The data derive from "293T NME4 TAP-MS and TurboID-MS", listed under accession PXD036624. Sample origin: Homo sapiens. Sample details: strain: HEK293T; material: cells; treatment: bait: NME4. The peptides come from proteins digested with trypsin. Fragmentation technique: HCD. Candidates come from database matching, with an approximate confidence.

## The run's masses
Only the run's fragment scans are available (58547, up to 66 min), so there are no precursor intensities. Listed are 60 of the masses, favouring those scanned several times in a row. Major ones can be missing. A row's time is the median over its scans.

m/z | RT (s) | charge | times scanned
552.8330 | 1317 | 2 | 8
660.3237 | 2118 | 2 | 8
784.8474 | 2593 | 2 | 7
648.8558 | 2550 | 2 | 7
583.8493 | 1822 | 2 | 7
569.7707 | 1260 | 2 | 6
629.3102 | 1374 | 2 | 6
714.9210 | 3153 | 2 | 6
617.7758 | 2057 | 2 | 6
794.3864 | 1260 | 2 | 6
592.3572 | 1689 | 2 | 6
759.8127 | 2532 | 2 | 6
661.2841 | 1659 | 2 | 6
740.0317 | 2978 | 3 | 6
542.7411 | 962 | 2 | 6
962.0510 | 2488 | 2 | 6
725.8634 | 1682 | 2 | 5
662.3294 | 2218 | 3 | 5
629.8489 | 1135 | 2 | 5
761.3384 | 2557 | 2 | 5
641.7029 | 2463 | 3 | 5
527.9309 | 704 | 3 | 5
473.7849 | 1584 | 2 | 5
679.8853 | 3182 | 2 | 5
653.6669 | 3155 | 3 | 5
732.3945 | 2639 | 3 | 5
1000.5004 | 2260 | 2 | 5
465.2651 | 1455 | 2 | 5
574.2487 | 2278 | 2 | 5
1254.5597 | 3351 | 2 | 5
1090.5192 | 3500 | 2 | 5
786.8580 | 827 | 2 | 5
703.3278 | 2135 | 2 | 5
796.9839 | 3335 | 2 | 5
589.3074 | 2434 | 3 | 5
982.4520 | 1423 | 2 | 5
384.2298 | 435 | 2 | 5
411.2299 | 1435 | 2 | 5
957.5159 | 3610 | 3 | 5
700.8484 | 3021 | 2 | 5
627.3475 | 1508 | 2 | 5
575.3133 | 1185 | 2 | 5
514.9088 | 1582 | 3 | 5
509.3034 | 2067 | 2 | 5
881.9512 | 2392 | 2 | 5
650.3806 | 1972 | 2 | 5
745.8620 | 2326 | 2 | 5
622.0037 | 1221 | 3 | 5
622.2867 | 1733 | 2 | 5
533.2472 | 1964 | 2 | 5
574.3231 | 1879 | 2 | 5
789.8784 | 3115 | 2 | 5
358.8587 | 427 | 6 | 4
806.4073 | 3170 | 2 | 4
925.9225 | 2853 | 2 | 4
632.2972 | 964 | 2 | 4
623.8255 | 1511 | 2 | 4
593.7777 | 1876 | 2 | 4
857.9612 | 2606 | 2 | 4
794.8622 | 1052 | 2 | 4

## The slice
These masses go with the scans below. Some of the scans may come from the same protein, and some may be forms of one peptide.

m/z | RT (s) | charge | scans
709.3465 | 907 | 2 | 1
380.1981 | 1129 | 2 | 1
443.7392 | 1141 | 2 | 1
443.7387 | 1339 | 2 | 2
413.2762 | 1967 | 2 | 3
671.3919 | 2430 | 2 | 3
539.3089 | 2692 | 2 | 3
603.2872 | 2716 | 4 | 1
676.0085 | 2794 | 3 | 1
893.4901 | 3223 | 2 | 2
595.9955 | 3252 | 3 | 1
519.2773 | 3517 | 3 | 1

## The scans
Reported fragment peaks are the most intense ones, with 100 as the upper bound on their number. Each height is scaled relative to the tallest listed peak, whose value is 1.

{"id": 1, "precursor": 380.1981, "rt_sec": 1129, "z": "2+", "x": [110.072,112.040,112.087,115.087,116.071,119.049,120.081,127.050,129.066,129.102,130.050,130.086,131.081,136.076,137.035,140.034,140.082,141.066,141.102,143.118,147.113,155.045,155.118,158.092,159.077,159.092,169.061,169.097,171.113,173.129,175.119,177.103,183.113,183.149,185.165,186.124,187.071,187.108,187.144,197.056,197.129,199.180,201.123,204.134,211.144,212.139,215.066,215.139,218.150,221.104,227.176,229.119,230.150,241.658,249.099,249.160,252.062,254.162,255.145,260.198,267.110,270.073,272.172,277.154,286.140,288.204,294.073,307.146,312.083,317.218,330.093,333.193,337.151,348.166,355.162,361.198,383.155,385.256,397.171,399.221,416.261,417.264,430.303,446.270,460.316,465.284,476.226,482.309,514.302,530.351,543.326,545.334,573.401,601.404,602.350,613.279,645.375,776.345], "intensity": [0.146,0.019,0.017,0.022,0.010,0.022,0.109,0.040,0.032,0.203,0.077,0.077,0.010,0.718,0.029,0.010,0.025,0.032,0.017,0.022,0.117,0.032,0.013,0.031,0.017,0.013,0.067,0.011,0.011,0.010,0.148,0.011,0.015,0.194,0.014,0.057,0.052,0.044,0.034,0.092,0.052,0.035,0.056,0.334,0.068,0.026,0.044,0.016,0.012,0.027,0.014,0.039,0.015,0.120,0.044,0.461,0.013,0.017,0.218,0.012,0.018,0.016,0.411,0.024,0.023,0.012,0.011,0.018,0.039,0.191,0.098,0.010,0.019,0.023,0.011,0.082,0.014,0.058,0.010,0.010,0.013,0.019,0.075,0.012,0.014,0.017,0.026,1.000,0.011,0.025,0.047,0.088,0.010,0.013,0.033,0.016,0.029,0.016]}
Sequence: [Acetyl]-DGDILGK - likely
From: 10 kDa heat shock protein, mitochondrial (HSPE1, P61604) (or a close relative), if the peptide is right
What each peak is: 129.102 is y1-H2O | 130.050 is a1 | 130.086 is y1-NH3 | 147.113 is y1 | 186.124 is y2-H2O | 187.071 is a2 | 187.108 is y2-NH3 | 197.056 is b2-H2O | 204.134 is y2 | 215.066 is b2 | 286.140 is internal GDI | 312.083 is b3-H2O | 317.218 is y3 | 330.093 is b3 | 399.221 is internal GDIL | 430.303 is y4 | 545.334 is y5 | 602.350 is y6 | 613.279 is b6

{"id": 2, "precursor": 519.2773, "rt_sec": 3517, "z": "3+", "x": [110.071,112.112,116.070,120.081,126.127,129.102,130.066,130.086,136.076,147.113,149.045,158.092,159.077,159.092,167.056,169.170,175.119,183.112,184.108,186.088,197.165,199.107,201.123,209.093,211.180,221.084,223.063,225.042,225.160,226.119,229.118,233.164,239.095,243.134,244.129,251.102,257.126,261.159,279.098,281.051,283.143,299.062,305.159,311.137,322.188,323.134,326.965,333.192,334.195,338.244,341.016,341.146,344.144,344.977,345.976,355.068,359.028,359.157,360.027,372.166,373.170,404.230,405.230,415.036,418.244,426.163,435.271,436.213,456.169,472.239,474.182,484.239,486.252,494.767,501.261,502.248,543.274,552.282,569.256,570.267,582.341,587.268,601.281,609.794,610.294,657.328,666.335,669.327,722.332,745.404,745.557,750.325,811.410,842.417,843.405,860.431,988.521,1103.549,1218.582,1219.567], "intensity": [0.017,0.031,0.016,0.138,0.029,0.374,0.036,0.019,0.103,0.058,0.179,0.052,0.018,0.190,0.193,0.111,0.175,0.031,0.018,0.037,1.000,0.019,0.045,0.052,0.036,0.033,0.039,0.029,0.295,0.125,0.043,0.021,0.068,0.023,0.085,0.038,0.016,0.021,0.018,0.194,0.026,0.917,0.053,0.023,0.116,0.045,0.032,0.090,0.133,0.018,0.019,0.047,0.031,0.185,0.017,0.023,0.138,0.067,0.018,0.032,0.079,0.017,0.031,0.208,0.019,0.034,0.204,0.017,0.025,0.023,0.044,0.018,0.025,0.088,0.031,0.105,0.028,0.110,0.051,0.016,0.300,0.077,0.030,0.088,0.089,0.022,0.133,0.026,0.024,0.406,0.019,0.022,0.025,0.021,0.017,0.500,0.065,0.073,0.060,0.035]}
Sequence: [Delta:H(2)C(2)]-VVLDDKDYFLFR - probable
From: 10 kDa heat shock protein, mitochondrial (HSPE1, P61604)
What each peak is: 120.081 is imm F | 136.076 is imm Y | 158.092 is y1-NH3 | 175.119 is y1 | 197.165 is a2 | 201.123 is internal LD-CO | 225.160 is b2 | 229.118 is internal LD | 233.164 is internal FL-CO | 244.129 is internal DK | 251.102 is internal DY-CO | 261.159 is internal FL | 279.098 is internal DY | 283.143 is internal YF-CO | 305.159 is y2-NH3 | 311.137 is internal YF | 322.188 is y2 | 338.244 is b3 | 344.144 is internal LDD | 359.157 is internal DDK | 418.244 is y3-NH3 | 426.163 is internal DYF | 435.271 is y3 | 472.239 is internal LDDK | 474.182 is internal DDKD | 486.252 is y7-NH3++ | 494.767 is y7++ | 543.274 is y8-H2O++ | 552.282 is y8++ | 582.341 is y4 | 601.281 is y9-NH3++ | 609.794 is y9++ | 610.294 is y9++ iso1 | 657.328 is y10-H2O++ | 666.335 is y10++ | 745.404 is y5 | 842.417 is y6-H2O | 843.405 is y6-NH3 | 860.431 is y6 | 988.521 is y7 | 1103.549 is y8 | 1218.582 is y9

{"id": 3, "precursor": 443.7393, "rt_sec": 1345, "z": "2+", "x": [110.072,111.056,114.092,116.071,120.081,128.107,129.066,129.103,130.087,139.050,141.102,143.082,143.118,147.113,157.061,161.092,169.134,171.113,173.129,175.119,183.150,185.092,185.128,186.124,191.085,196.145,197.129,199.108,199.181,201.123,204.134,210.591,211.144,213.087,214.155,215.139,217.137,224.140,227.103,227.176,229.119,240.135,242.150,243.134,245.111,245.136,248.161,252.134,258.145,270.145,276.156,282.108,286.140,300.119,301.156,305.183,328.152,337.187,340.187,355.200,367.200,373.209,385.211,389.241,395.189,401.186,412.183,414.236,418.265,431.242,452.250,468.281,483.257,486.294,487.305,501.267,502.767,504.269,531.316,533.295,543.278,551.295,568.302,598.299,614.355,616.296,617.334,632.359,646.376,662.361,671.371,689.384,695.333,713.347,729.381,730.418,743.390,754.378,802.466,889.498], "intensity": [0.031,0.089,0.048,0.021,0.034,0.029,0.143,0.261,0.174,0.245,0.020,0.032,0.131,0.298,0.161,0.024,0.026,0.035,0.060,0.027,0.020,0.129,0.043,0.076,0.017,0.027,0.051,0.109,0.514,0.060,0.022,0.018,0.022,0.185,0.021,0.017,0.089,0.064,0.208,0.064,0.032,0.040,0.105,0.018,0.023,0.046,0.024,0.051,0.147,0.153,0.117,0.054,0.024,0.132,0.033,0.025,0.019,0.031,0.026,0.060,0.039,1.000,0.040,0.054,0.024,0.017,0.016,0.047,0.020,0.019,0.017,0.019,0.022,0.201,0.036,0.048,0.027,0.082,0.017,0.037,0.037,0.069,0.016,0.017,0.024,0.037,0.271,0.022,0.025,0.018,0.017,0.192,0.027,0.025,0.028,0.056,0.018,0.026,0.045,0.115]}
Sequence: [Acetyl]-GGIMLPEK - probable
From: 10 kDa heat shock protein, mitochondrial (HSPE1, P61604)
What each peak is: 129.066 is a2 | 129.103 is y1-H2O | 130.087 is y1-NH3 | 139.050 is b2-H2O | 143.118 is internal GI-CO | 147.113 is y1 | 157.061 is b2 | 171.113 is internal GI | 183.150 is internal LP-CO | 199.108 is internal PE-CO | 211.144 is internal LP | 227.103 is internal PE | 242.150 is a3 | 252.134 is b3-H2O | 258.145 is y2-H2O | 270.145 is b3 | 276.156 is y2 | 340.187 is internal LPE | 355.200 is y3-H2O | 373.209 is y3 | 401.186 is b4 | 468.281 is y4-H2O | 486.294 is y4 | 617.334 is y5 | 730.418 is y6

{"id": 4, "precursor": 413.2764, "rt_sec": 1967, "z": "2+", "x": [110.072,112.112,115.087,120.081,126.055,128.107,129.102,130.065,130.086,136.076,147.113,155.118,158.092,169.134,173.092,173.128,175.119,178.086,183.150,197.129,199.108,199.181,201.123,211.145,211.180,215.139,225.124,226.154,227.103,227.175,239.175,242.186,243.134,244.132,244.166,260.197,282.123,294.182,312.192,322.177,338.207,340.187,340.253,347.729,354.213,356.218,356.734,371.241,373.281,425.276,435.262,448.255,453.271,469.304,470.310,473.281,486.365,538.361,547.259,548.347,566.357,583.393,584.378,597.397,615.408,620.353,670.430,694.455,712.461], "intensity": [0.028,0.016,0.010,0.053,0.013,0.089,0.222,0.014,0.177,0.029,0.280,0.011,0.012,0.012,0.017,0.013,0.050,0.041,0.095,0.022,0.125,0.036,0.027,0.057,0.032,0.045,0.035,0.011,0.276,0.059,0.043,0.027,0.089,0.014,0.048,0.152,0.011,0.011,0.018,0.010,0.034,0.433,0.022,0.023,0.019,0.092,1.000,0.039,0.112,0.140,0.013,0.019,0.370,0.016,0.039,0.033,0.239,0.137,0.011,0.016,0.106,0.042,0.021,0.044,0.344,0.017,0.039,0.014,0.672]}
Sequence: LPELLLK - probable
From: Acetyl-CoA carboxylase 1 (ACACA, Q13085) (or a close relative)
What each peak is: 129.102 is y1-H2O | 130.086 is y1-NH3 | 147.113 is y1 | 183.150 is a2 | 199.108 is internal PE-CO | 199.181 is internal LL-CO | 211.145 is b2 | 215.139 is internal EL-CO | 225.124 is internal EL-H2O | 227.103 is internal PE | 227.175 is internal LL | 242.186 is y2-H2O | 243.134 is internal EL | 260.197 is y2 | 312.192 is a3 | 322.177 is b3-H2O | 338.207 is internal ELL-H2O | 340.187 is b3 | 347.729 is y6-H2O++ | 356.218 is internal ELL | 356.734 is y6++ | 373.281 is y3 | 425.276 is a4 | 435.262 is b4-H2O | 453.271 is b4 | 469.304 is internal ELLL | 486.365 is y4 | 538.361 is a5 | 548.347 is b5-H2O | 566.357 is b5 | 597.397 is y5-H2O | 615.408 is y5 | 694.455 is y6-H2O | 712.461 is y6

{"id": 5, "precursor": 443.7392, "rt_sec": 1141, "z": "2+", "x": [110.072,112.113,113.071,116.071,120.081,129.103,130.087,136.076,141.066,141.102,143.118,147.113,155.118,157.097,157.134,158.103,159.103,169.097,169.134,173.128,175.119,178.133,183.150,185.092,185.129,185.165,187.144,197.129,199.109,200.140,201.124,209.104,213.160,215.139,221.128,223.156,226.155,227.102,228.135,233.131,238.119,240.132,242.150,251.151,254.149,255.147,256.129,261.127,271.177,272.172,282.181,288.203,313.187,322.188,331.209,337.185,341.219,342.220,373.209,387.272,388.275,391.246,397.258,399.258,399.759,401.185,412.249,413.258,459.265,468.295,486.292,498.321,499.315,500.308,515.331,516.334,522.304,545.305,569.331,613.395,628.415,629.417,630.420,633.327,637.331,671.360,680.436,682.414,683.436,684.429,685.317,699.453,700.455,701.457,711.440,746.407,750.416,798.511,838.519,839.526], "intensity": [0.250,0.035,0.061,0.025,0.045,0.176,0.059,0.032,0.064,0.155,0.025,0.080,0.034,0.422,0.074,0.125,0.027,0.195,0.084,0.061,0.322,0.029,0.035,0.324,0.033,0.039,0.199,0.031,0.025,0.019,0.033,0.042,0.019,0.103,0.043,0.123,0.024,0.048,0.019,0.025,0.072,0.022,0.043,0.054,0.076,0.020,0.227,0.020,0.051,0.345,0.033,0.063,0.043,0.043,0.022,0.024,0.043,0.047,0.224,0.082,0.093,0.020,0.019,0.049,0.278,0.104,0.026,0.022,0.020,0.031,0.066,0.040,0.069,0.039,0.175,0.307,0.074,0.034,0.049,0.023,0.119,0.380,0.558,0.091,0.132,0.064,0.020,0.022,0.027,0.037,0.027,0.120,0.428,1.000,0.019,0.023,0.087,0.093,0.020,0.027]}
Sequence: [Delta:H(2)C(2)]-GGIM[Oxidation]LPEK - unlikely
From: 10 kDa heat shock protein, mitochondrial (HSPE1, P61604), if the peptide is right
What each peak is: 113.071 is a2 | 129.103 is y1-H2O | 130.087 is y1-NH3 | 141.066 is b2 | 147.113 is y1 | 226.155 is a3 | 254.149 is b3 | 337.185 is b4-CH4SO | 373.209 is y3 | 401.185 is b4 | 486.292 is y4 | 569.331 is y5-CH4SO | 633.327 is y5 | 682.414 is y6-CH4SO | 746.407 is y6

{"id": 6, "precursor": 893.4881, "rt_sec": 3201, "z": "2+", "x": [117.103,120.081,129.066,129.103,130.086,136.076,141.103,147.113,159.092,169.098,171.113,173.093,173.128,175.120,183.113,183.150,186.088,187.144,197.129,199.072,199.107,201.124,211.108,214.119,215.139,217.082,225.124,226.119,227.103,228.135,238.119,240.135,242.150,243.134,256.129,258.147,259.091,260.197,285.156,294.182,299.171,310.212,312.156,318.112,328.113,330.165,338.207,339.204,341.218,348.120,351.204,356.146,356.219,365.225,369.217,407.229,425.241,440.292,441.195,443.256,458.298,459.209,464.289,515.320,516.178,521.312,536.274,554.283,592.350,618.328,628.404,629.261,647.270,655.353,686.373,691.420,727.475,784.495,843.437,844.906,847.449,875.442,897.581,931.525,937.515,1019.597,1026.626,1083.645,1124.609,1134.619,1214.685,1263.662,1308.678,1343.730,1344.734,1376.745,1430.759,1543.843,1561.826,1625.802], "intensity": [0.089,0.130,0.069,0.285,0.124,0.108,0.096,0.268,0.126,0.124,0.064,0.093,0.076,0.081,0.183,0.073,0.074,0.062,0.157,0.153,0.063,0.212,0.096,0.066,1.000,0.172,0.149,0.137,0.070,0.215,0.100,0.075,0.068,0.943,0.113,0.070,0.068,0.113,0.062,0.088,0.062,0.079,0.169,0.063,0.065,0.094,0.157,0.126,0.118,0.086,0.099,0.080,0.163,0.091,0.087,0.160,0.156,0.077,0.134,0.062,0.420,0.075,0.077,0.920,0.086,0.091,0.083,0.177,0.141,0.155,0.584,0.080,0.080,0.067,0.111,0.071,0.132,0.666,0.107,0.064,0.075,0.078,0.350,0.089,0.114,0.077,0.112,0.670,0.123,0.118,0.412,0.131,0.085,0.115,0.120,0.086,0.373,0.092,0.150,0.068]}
Sequence: EIISEMGELGVLGPTIK - confident
From: Glutaryl-CoA dehydrogenase, mitochondrial (GCDH, Q92947)
What each peak is: 129.103 is y1-H2O | 130.086 is y1-NH3 | 147.113 is y1 | 171.113 is internal LG | 173.128 is internal IS-CO | 183.113 is internal IS-H2O | 199.072 is internal SE-H2O | 199.107 is internal PT | 201.124 is internal IS | 215.139 is a2 | 217.082 is internal SE | 225.124 is b2-H2O | 238.119 is internal GPT-H2O | 243.134 is b2 | 256.129 is internal GPT | 260.197 is y2 | 312.156 is internal ISE-H2O | 318.112 is internal EMG | 330.165 is internal ISE | 338.207 is b3-H2O | 356.219 is b3 | 369.217 is internal LGPT | 425.241 is b4-H2O | 440.292 is y4-H2O | 443.256 is b4 | 458.298 is y4 | 515.320 is y5 | 554.283 is b5-H2O | 628.404 is y6 | 727.475 is y7 | 784.495 is y8 | 897.581 is y9 | 1026.626 is y10 | 1083.645 is y11 | 1214.685 is y12 | 1343.730 is y13 | 1344.734 is y13 iso1 | 1430.759 is y14 | 1543.843 is y15

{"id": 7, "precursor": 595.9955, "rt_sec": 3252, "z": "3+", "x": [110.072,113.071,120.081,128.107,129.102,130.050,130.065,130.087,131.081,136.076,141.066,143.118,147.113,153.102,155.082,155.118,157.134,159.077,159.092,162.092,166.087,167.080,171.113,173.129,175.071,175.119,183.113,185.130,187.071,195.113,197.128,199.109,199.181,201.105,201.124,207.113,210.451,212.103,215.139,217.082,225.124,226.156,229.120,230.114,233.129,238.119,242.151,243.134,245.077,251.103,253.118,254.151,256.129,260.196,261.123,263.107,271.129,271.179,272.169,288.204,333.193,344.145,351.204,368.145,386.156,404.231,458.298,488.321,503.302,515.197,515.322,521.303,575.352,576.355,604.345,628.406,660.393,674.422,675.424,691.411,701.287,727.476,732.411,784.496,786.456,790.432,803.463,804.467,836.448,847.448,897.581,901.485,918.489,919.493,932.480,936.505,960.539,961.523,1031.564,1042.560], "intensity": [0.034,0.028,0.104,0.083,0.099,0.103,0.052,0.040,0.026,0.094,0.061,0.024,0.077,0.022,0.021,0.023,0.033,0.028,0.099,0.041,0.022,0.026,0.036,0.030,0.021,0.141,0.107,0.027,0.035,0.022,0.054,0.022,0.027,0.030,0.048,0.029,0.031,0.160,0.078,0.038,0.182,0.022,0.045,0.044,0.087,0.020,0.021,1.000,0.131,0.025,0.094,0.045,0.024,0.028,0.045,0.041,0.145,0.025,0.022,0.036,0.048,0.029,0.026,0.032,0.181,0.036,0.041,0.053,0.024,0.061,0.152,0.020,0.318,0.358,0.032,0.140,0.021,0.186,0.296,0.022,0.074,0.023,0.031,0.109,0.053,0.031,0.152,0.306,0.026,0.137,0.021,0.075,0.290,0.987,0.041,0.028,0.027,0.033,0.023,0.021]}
The same neutral mass as scan 6, in a different charge state. Recurring here: that scan's y1, y2, y4, y5, y6, y7, y8 and y9.
Sequence: EIISEMGELGVLGPTIK - confident
From: Glutaryl-CoA dehydrogenase, mitochondrial (GCDH, Q92947)
What each peak is: 129.102 is y1-H2O | 130.087 is y1-NH3 | 147.113 is y1 | 215.139 is a2 | 225.124 is b2-H2O | 238.119 is internal GPT-H2O | 243.134 is b2 | 256.129 is internal GPT | 260.196 is y2 | 458.298 is y4 | 515.322 is y5 | 628.406 is y6 | 727.476 is y7 | 784.496 is y8 | 897.581 is y9

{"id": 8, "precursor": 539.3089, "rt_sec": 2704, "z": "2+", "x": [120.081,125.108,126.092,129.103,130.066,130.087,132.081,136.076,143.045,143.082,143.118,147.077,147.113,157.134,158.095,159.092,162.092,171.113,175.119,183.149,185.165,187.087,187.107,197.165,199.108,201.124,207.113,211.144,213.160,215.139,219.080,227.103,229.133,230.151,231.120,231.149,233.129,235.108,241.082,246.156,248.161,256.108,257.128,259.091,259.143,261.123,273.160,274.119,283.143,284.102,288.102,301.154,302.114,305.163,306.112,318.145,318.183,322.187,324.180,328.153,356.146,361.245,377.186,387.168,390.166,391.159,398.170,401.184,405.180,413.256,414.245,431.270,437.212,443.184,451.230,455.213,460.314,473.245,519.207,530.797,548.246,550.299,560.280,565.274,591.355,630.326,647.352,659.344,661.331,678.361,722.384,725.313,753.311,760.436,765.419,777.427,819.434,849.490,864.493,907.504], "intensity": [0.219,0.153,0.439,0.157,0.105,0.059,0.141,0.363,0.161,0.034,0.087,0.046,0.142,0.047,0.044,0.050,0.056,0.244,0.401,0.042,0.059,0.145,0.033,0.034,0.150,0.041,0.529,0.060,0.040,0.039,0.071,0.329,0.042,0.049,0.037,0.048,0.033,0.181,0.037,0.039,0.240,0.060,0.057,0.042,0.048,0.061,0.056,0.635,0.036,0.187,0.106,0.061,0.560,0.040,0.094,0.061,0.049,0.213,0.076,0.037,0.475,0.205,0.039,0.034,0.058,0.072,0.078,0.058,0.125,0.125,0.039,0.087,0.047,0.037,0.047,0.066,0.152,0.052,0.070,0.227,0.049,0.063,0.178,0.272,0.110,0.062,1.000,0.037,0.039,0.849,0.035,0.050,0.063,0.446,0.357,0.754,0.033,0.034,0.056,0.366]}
Sequence: [Acetyl]-KFLPLFDR - probable
From: 10 kDa heat shock protein, mitochondrial (HSPE1, P61604)
What each peak is: 120.081 is imm F | 143.118 is a1 | 158.095 is y1-NH3 | 171.113 is b1 | 175.119 is y1 | 301.154 is b2-NH3 | 318.183 is b2 | 324.180 is y5++ | 413.256 is b3-H2O | 431.270 is b3 | 437.212 is y3 | 530.797 is parent-NH3++ | 550.299 is y4 | 630.326 is y5-NH3 | 647.352 is y5 | 760.436 is y6 | 907.504 is y7

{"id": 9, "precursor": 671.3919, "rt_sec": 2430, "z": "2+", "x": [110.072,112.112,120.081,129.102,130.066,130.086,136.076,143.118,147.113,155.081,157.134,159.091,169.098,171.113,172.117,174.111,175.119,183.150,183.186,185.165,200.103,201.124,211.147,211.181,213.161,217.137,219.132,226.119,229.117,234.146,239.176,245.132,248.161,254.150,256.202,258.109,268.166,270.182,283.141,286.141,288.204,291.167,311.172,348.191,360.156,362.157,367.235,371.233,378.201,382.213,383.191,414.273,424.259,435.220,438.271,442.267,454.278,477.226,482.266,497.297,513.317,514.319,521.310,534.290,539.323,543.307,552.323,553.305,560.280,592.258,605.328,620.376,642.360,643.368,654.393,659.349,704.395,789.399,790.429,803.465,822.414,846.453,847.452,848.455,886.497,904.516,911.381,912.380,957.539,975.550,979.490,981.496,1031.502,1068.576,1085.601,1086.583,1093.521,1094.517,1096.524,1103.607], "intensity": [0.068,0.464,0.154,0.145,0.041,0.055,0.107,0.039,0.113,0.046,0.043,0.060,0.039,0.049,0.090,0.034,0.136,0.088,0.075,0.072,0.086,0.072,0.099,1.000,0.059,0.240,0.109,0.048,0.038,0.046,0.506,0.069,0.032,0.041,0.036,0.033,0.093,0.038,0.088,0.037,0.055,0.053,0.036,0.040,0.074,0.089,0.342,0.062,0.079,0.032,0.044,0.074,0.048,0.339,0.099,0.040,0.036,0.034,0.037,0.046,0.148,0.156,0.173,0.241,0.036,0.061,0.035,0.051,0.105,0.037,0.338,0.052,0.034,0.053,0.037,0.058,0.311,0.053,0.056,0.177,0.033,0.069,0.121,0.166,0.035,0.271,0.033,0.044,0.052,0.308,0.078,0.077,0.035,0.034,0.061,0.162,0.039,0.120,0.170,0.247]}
Sequence: [Delta:H(2)C(2)]-VLQATVVAVGSGSK - likely
From: 10 kDa heat shock protein, mitochondrial (HSPE1, P61604), if the peptide is right
What each peak is: 129.102 is y1-H2O | 130.086 is y1-NH3 | 143.118 is internal VA-CO | 147.113 is y1 | 171.113 is internal VA | 200.103 is internal QA | 201.124 is internal TV | 211.181 is a2 | 234.146 is y2 | 239.176 is b2 | 270.182 is internal VVA | 291.167 is y3 | 367.235 is b3 | 371.233 is internal ATVV | 378.201 is y4 | 435.220 is y5 | 438.271 is b4 | 521.310 is b5-H2O | 534.290 is y6 | 539.323 is b5 | 543.307 is y12-H2O++ | 605.328 is y7 | 620.376 is b6-H2O | 704.395 is y8 | 803.465 is y9 | 886.497 is y10-H2O | 904.516 is y10 | 957.539 is y11-H2O | 975.550 is y11 | 1085.601 is y12-H2O | 1086.583 is y12-NH3 | 1103.607 is y12

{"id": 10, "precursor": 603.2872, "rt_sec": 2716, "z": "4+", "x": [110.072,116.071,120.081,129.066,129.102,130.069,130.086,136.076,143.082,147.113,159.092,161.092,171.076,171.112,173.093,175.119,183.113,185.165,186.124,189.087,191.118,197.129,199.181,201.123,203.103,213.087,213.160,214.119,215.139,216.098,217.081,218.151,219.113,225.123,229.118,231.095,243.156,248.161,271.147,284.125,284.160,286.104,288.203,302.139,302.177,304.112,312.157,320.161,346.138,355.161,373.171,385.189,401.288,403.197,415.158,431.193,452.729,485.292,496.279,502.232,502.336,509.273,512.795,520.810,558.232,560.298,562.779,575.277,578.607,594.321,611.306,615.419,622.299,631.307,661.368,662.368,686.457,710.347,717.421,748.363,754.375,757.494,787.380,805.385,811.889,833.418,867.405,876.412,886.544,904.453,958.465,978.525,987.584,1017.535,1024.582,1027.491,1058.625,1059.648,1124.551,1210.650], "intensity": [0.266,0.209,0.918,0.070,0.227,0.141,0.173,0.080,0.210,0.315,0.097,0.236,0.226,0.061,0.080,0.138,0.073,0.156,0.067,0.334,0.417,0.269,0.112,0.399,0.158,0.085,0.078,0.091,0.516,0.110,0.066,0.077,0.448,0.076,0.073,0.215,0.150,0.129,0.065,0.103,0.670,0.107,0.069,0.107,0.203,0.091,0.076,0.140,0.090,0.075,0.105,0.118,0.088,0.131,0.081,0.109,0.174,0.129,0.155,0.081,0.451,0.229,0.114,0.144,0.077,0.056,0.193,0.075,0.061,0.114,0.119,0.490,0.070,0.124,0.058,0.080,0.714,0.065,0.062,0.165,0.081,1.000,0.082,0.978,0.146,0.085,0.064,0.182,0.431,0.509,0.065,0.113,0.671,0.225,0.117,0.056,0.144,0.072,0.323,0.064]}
Sequence: ELSTDIEDFVHPGHGDLSGWAK - confident
From: Uracil-DNA glycosylase (UNG, P13051)
What each peak is: 110.072 is imm H | 120.081 is imm F | 129.102 is y1-H2O | 130.086 is y1-NH3 | 147.113 is y1 | 159.092 is imm W | 201.123 is y2-NH3 | 215.139 is a2 | 218.151 is y2 | 225.123 is b2-H2O | 286.104 is internal STD-H2O | 304.112 is internal STD | 312.157 is b3-H2O | 373.171 is internal GDLS | 562.779 is y11++ | 622.299 is y17+++ | 631.307 is y12++ | 661.368 is y6 | 754.375 is y14++ | 811.889 is y15++ | 833.418 is y8 | 867.405 is y16-H2O++ | 876.412 is y16++ | 1027.491 is y10 | 1124.551 is y11
Probable co-eluting peptide: FATEAAITILR/2 at m/z 603.35, with 175.119 is y1 | 219.113 is b2 | 288.203 is y2 | 320.161 is b3 | 401.288 is y3 | 502.336 is y4 | 615.419 is y5 | 686.457 is y6 | 757.494 is y7 | 987.584 is y9 | 1058.625 is y10

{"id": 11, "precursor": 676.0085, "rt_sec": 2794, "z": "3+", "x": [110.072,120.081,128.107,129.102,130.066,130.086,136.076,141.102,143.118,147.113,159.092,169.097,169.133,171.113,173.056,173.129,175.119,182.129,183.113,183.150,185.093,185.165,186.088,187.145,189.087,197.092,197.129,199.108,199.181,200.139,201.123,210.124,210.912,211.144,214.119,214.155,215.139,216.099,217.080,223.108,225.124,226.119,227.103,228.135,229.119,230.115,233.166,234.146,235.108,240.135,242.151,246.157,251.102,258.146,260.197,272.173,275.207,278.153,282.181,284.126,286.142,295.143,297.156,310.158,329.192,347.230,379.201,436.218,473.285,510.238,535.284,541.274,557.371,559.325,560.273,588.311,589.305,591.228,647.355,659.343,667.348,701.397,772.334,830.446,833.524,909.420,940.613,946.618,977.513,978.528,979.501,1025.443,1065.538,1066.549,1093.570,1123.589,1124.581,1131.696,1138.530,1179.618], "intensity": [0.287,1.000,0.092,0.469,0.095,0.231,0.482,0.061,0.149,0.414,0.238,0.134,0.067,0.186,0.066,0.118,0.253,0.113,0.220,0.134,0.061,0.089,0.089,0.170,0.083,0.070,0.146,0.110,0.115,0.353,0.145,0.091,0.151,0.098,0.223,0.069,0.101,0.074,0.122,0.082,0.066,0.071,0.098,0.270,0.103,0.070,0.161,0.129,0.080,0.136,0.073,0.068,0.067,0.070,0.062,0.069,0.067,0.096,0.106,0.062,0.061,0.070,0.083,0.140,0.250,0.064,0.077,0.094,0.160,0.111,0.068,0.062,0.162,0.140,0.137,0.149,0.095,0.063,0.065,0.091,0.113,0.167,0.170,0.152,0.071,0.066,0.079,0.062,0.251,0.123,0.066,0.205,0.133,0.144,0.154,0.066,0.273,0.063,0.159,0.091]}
Sequence: DGIDDESYGQ[Deamidated]IFKPIISK - unlikely; alternatively DGIDDESYGQIFKPIISK selected as M+1 - unlikely
A deamidated peptide is hard to tell from a heavier isotope of the unmodified one.
From: Histone deacetylase 2 (HDAC2, Q92769), if the peptide is right
What each peak is (best match): 120.081 is imm F | 129.102 is y1-H2O | 130.086 is y1-NH3 | 136.076 is imm Y | 147.113 is y1 | 173.056 is b2 | 234.146 is y2 | 258.146 is a3 | 286.142 is b3 | 347.230 is y3 | 557.371 is y5 | 1131.696 is y10

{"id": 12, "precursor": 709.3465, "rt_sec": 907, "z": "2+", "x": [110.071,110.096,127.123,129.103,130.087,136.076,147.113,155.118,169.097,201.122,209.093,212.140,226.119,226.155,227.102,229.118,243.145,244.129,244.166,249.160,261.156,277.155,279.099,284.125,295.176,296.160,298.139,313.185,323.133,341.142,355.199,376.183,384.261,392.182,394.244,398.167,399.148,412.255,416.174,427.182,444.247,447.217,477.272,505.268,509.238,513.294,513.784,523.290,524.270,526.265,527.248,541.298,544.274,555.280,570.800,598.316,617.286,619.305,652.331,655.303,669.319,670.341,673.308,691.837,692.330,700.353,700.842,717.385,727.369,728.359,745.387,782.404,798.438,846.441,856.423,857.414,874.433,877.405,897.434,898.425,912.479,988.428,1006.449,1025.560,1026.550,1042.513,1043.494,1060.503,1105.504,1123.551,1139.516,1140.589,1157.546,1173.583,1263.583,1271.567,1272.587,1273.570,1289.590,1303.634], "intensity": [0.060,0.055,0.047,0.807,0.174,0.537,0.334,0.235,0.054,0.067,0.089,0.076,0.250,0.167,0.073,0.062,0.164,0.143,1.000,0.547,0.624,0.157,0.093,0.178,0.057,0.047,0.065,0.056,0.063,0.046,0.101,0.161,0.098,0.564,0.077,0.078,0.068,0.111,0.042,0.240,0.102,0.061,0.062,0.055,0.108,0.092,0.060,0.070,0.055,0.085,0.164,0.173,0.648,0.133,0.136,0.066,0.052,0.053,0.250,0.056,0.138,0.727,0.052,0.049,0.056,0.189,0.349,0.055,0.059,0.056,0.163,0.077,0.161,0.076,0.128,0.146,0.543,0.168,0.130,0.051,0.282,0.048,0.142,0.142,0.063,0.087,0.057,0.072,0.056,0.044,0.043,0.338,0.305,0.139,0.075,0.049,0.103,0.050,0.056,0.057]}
Sequence: KNTATQTEGPENK - unlikely; alternatively KNTATQETPGENK - unlikely; alternatively KNTATQETGPENK - unlikely
The order of two neighbouring residues is in doubt.
What each peak is (best match): 129.103 is y1-H2O | 130.087 is y1-NH3 | 147.113 is y1 | 226.119 is b2-NH3 | 243.145 is b2 | 244.129 is y2-NH3 | 261.156 is y2 | 284.125 is internal EGP | 398.167 is internal GPEN | 526.265 is y5-H2O | 527.248 is y5-NH3 | 544.274 is y5 | 655.303 is y6-H2O | 673.308 is y6 | 700.353 is parent-H2O++ | 700.842 is parent-NH3++ | 717.385 is a7 | 727.369 is b7-H2O | 728.359 is b7-NH3 | 745.387 is b7 | 856.423 is b8-H2O | 874.433 is b8 | 1157.546 is b11 | 1272.587 is y12-NH3 | 1289.590 is y12
Probable co-eluting peptide: IYDLNKPEAEPK/2 at m/z 708.88, with 244.166 is y2 | 277.155 is b2 | 392.182 is b3 | 444.247 is y4 | 505.268 is b4 | 619.305 is b5 | 670.341 is y6 | 798.438 is y7 | 912.479 is y8 | 1025.560 is y9 | 1140.589 is y10 | 1173.583 is b10

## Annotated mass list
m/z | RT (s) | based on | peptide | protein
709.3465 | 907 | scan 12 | KNTATQTEGPENK (only a guess) | -
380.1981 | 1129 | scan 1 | [Acetyl]-DGDILGK (uncertain) | HSPE1 (or a close relative), if the peptide is right
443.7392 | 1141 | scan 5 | [Delta:H(2)C(2)]-GGIM[Oxidation]LPEK (only a guess) | HSPE1, if the peptide is right
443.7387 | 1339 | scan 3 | [Acetyl]-GGIMLPEK | HSPE1
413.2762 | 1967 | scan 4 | LPELLLK | ACACA (or a close relative)
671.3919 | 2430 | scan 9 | [Delta:H(2)C(2)]-VLQATVVAVGSGSK (uncertain) | HSPE1, if the peptide is right
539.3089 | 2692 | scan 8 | [Acetyl]-KFLPLFDR | HSPE1
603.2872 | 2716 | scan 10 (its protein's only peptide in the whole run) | ELSTDIEDFVHPGHGDLSGWAK | UNG (rests on one peptide)
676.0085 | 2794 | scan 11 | DGIDDESYGQ[Deamidated]IFKPIISK (only a guess) | HDAC2, if the peptide is right
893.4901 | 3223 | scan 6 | EIISEMGELGVLGPTIK | GCDH
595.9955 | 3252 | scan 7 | EIISEMGELGVLGPTIK | GCDH
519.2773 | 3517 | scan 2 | [Delta:H(2)C(2)]-VVLDDKDYFLFR | HSPE1

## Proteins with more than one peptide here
- Scans 2, 3 and 8: 3 peptides of 10 kDa heat shock protein, mitochondrial (HSPE1, P61604). These scans cover residues 8-15, 29-36 and 81-92 of its 102 residues. Scans 1, 5 and 9 may belong here too.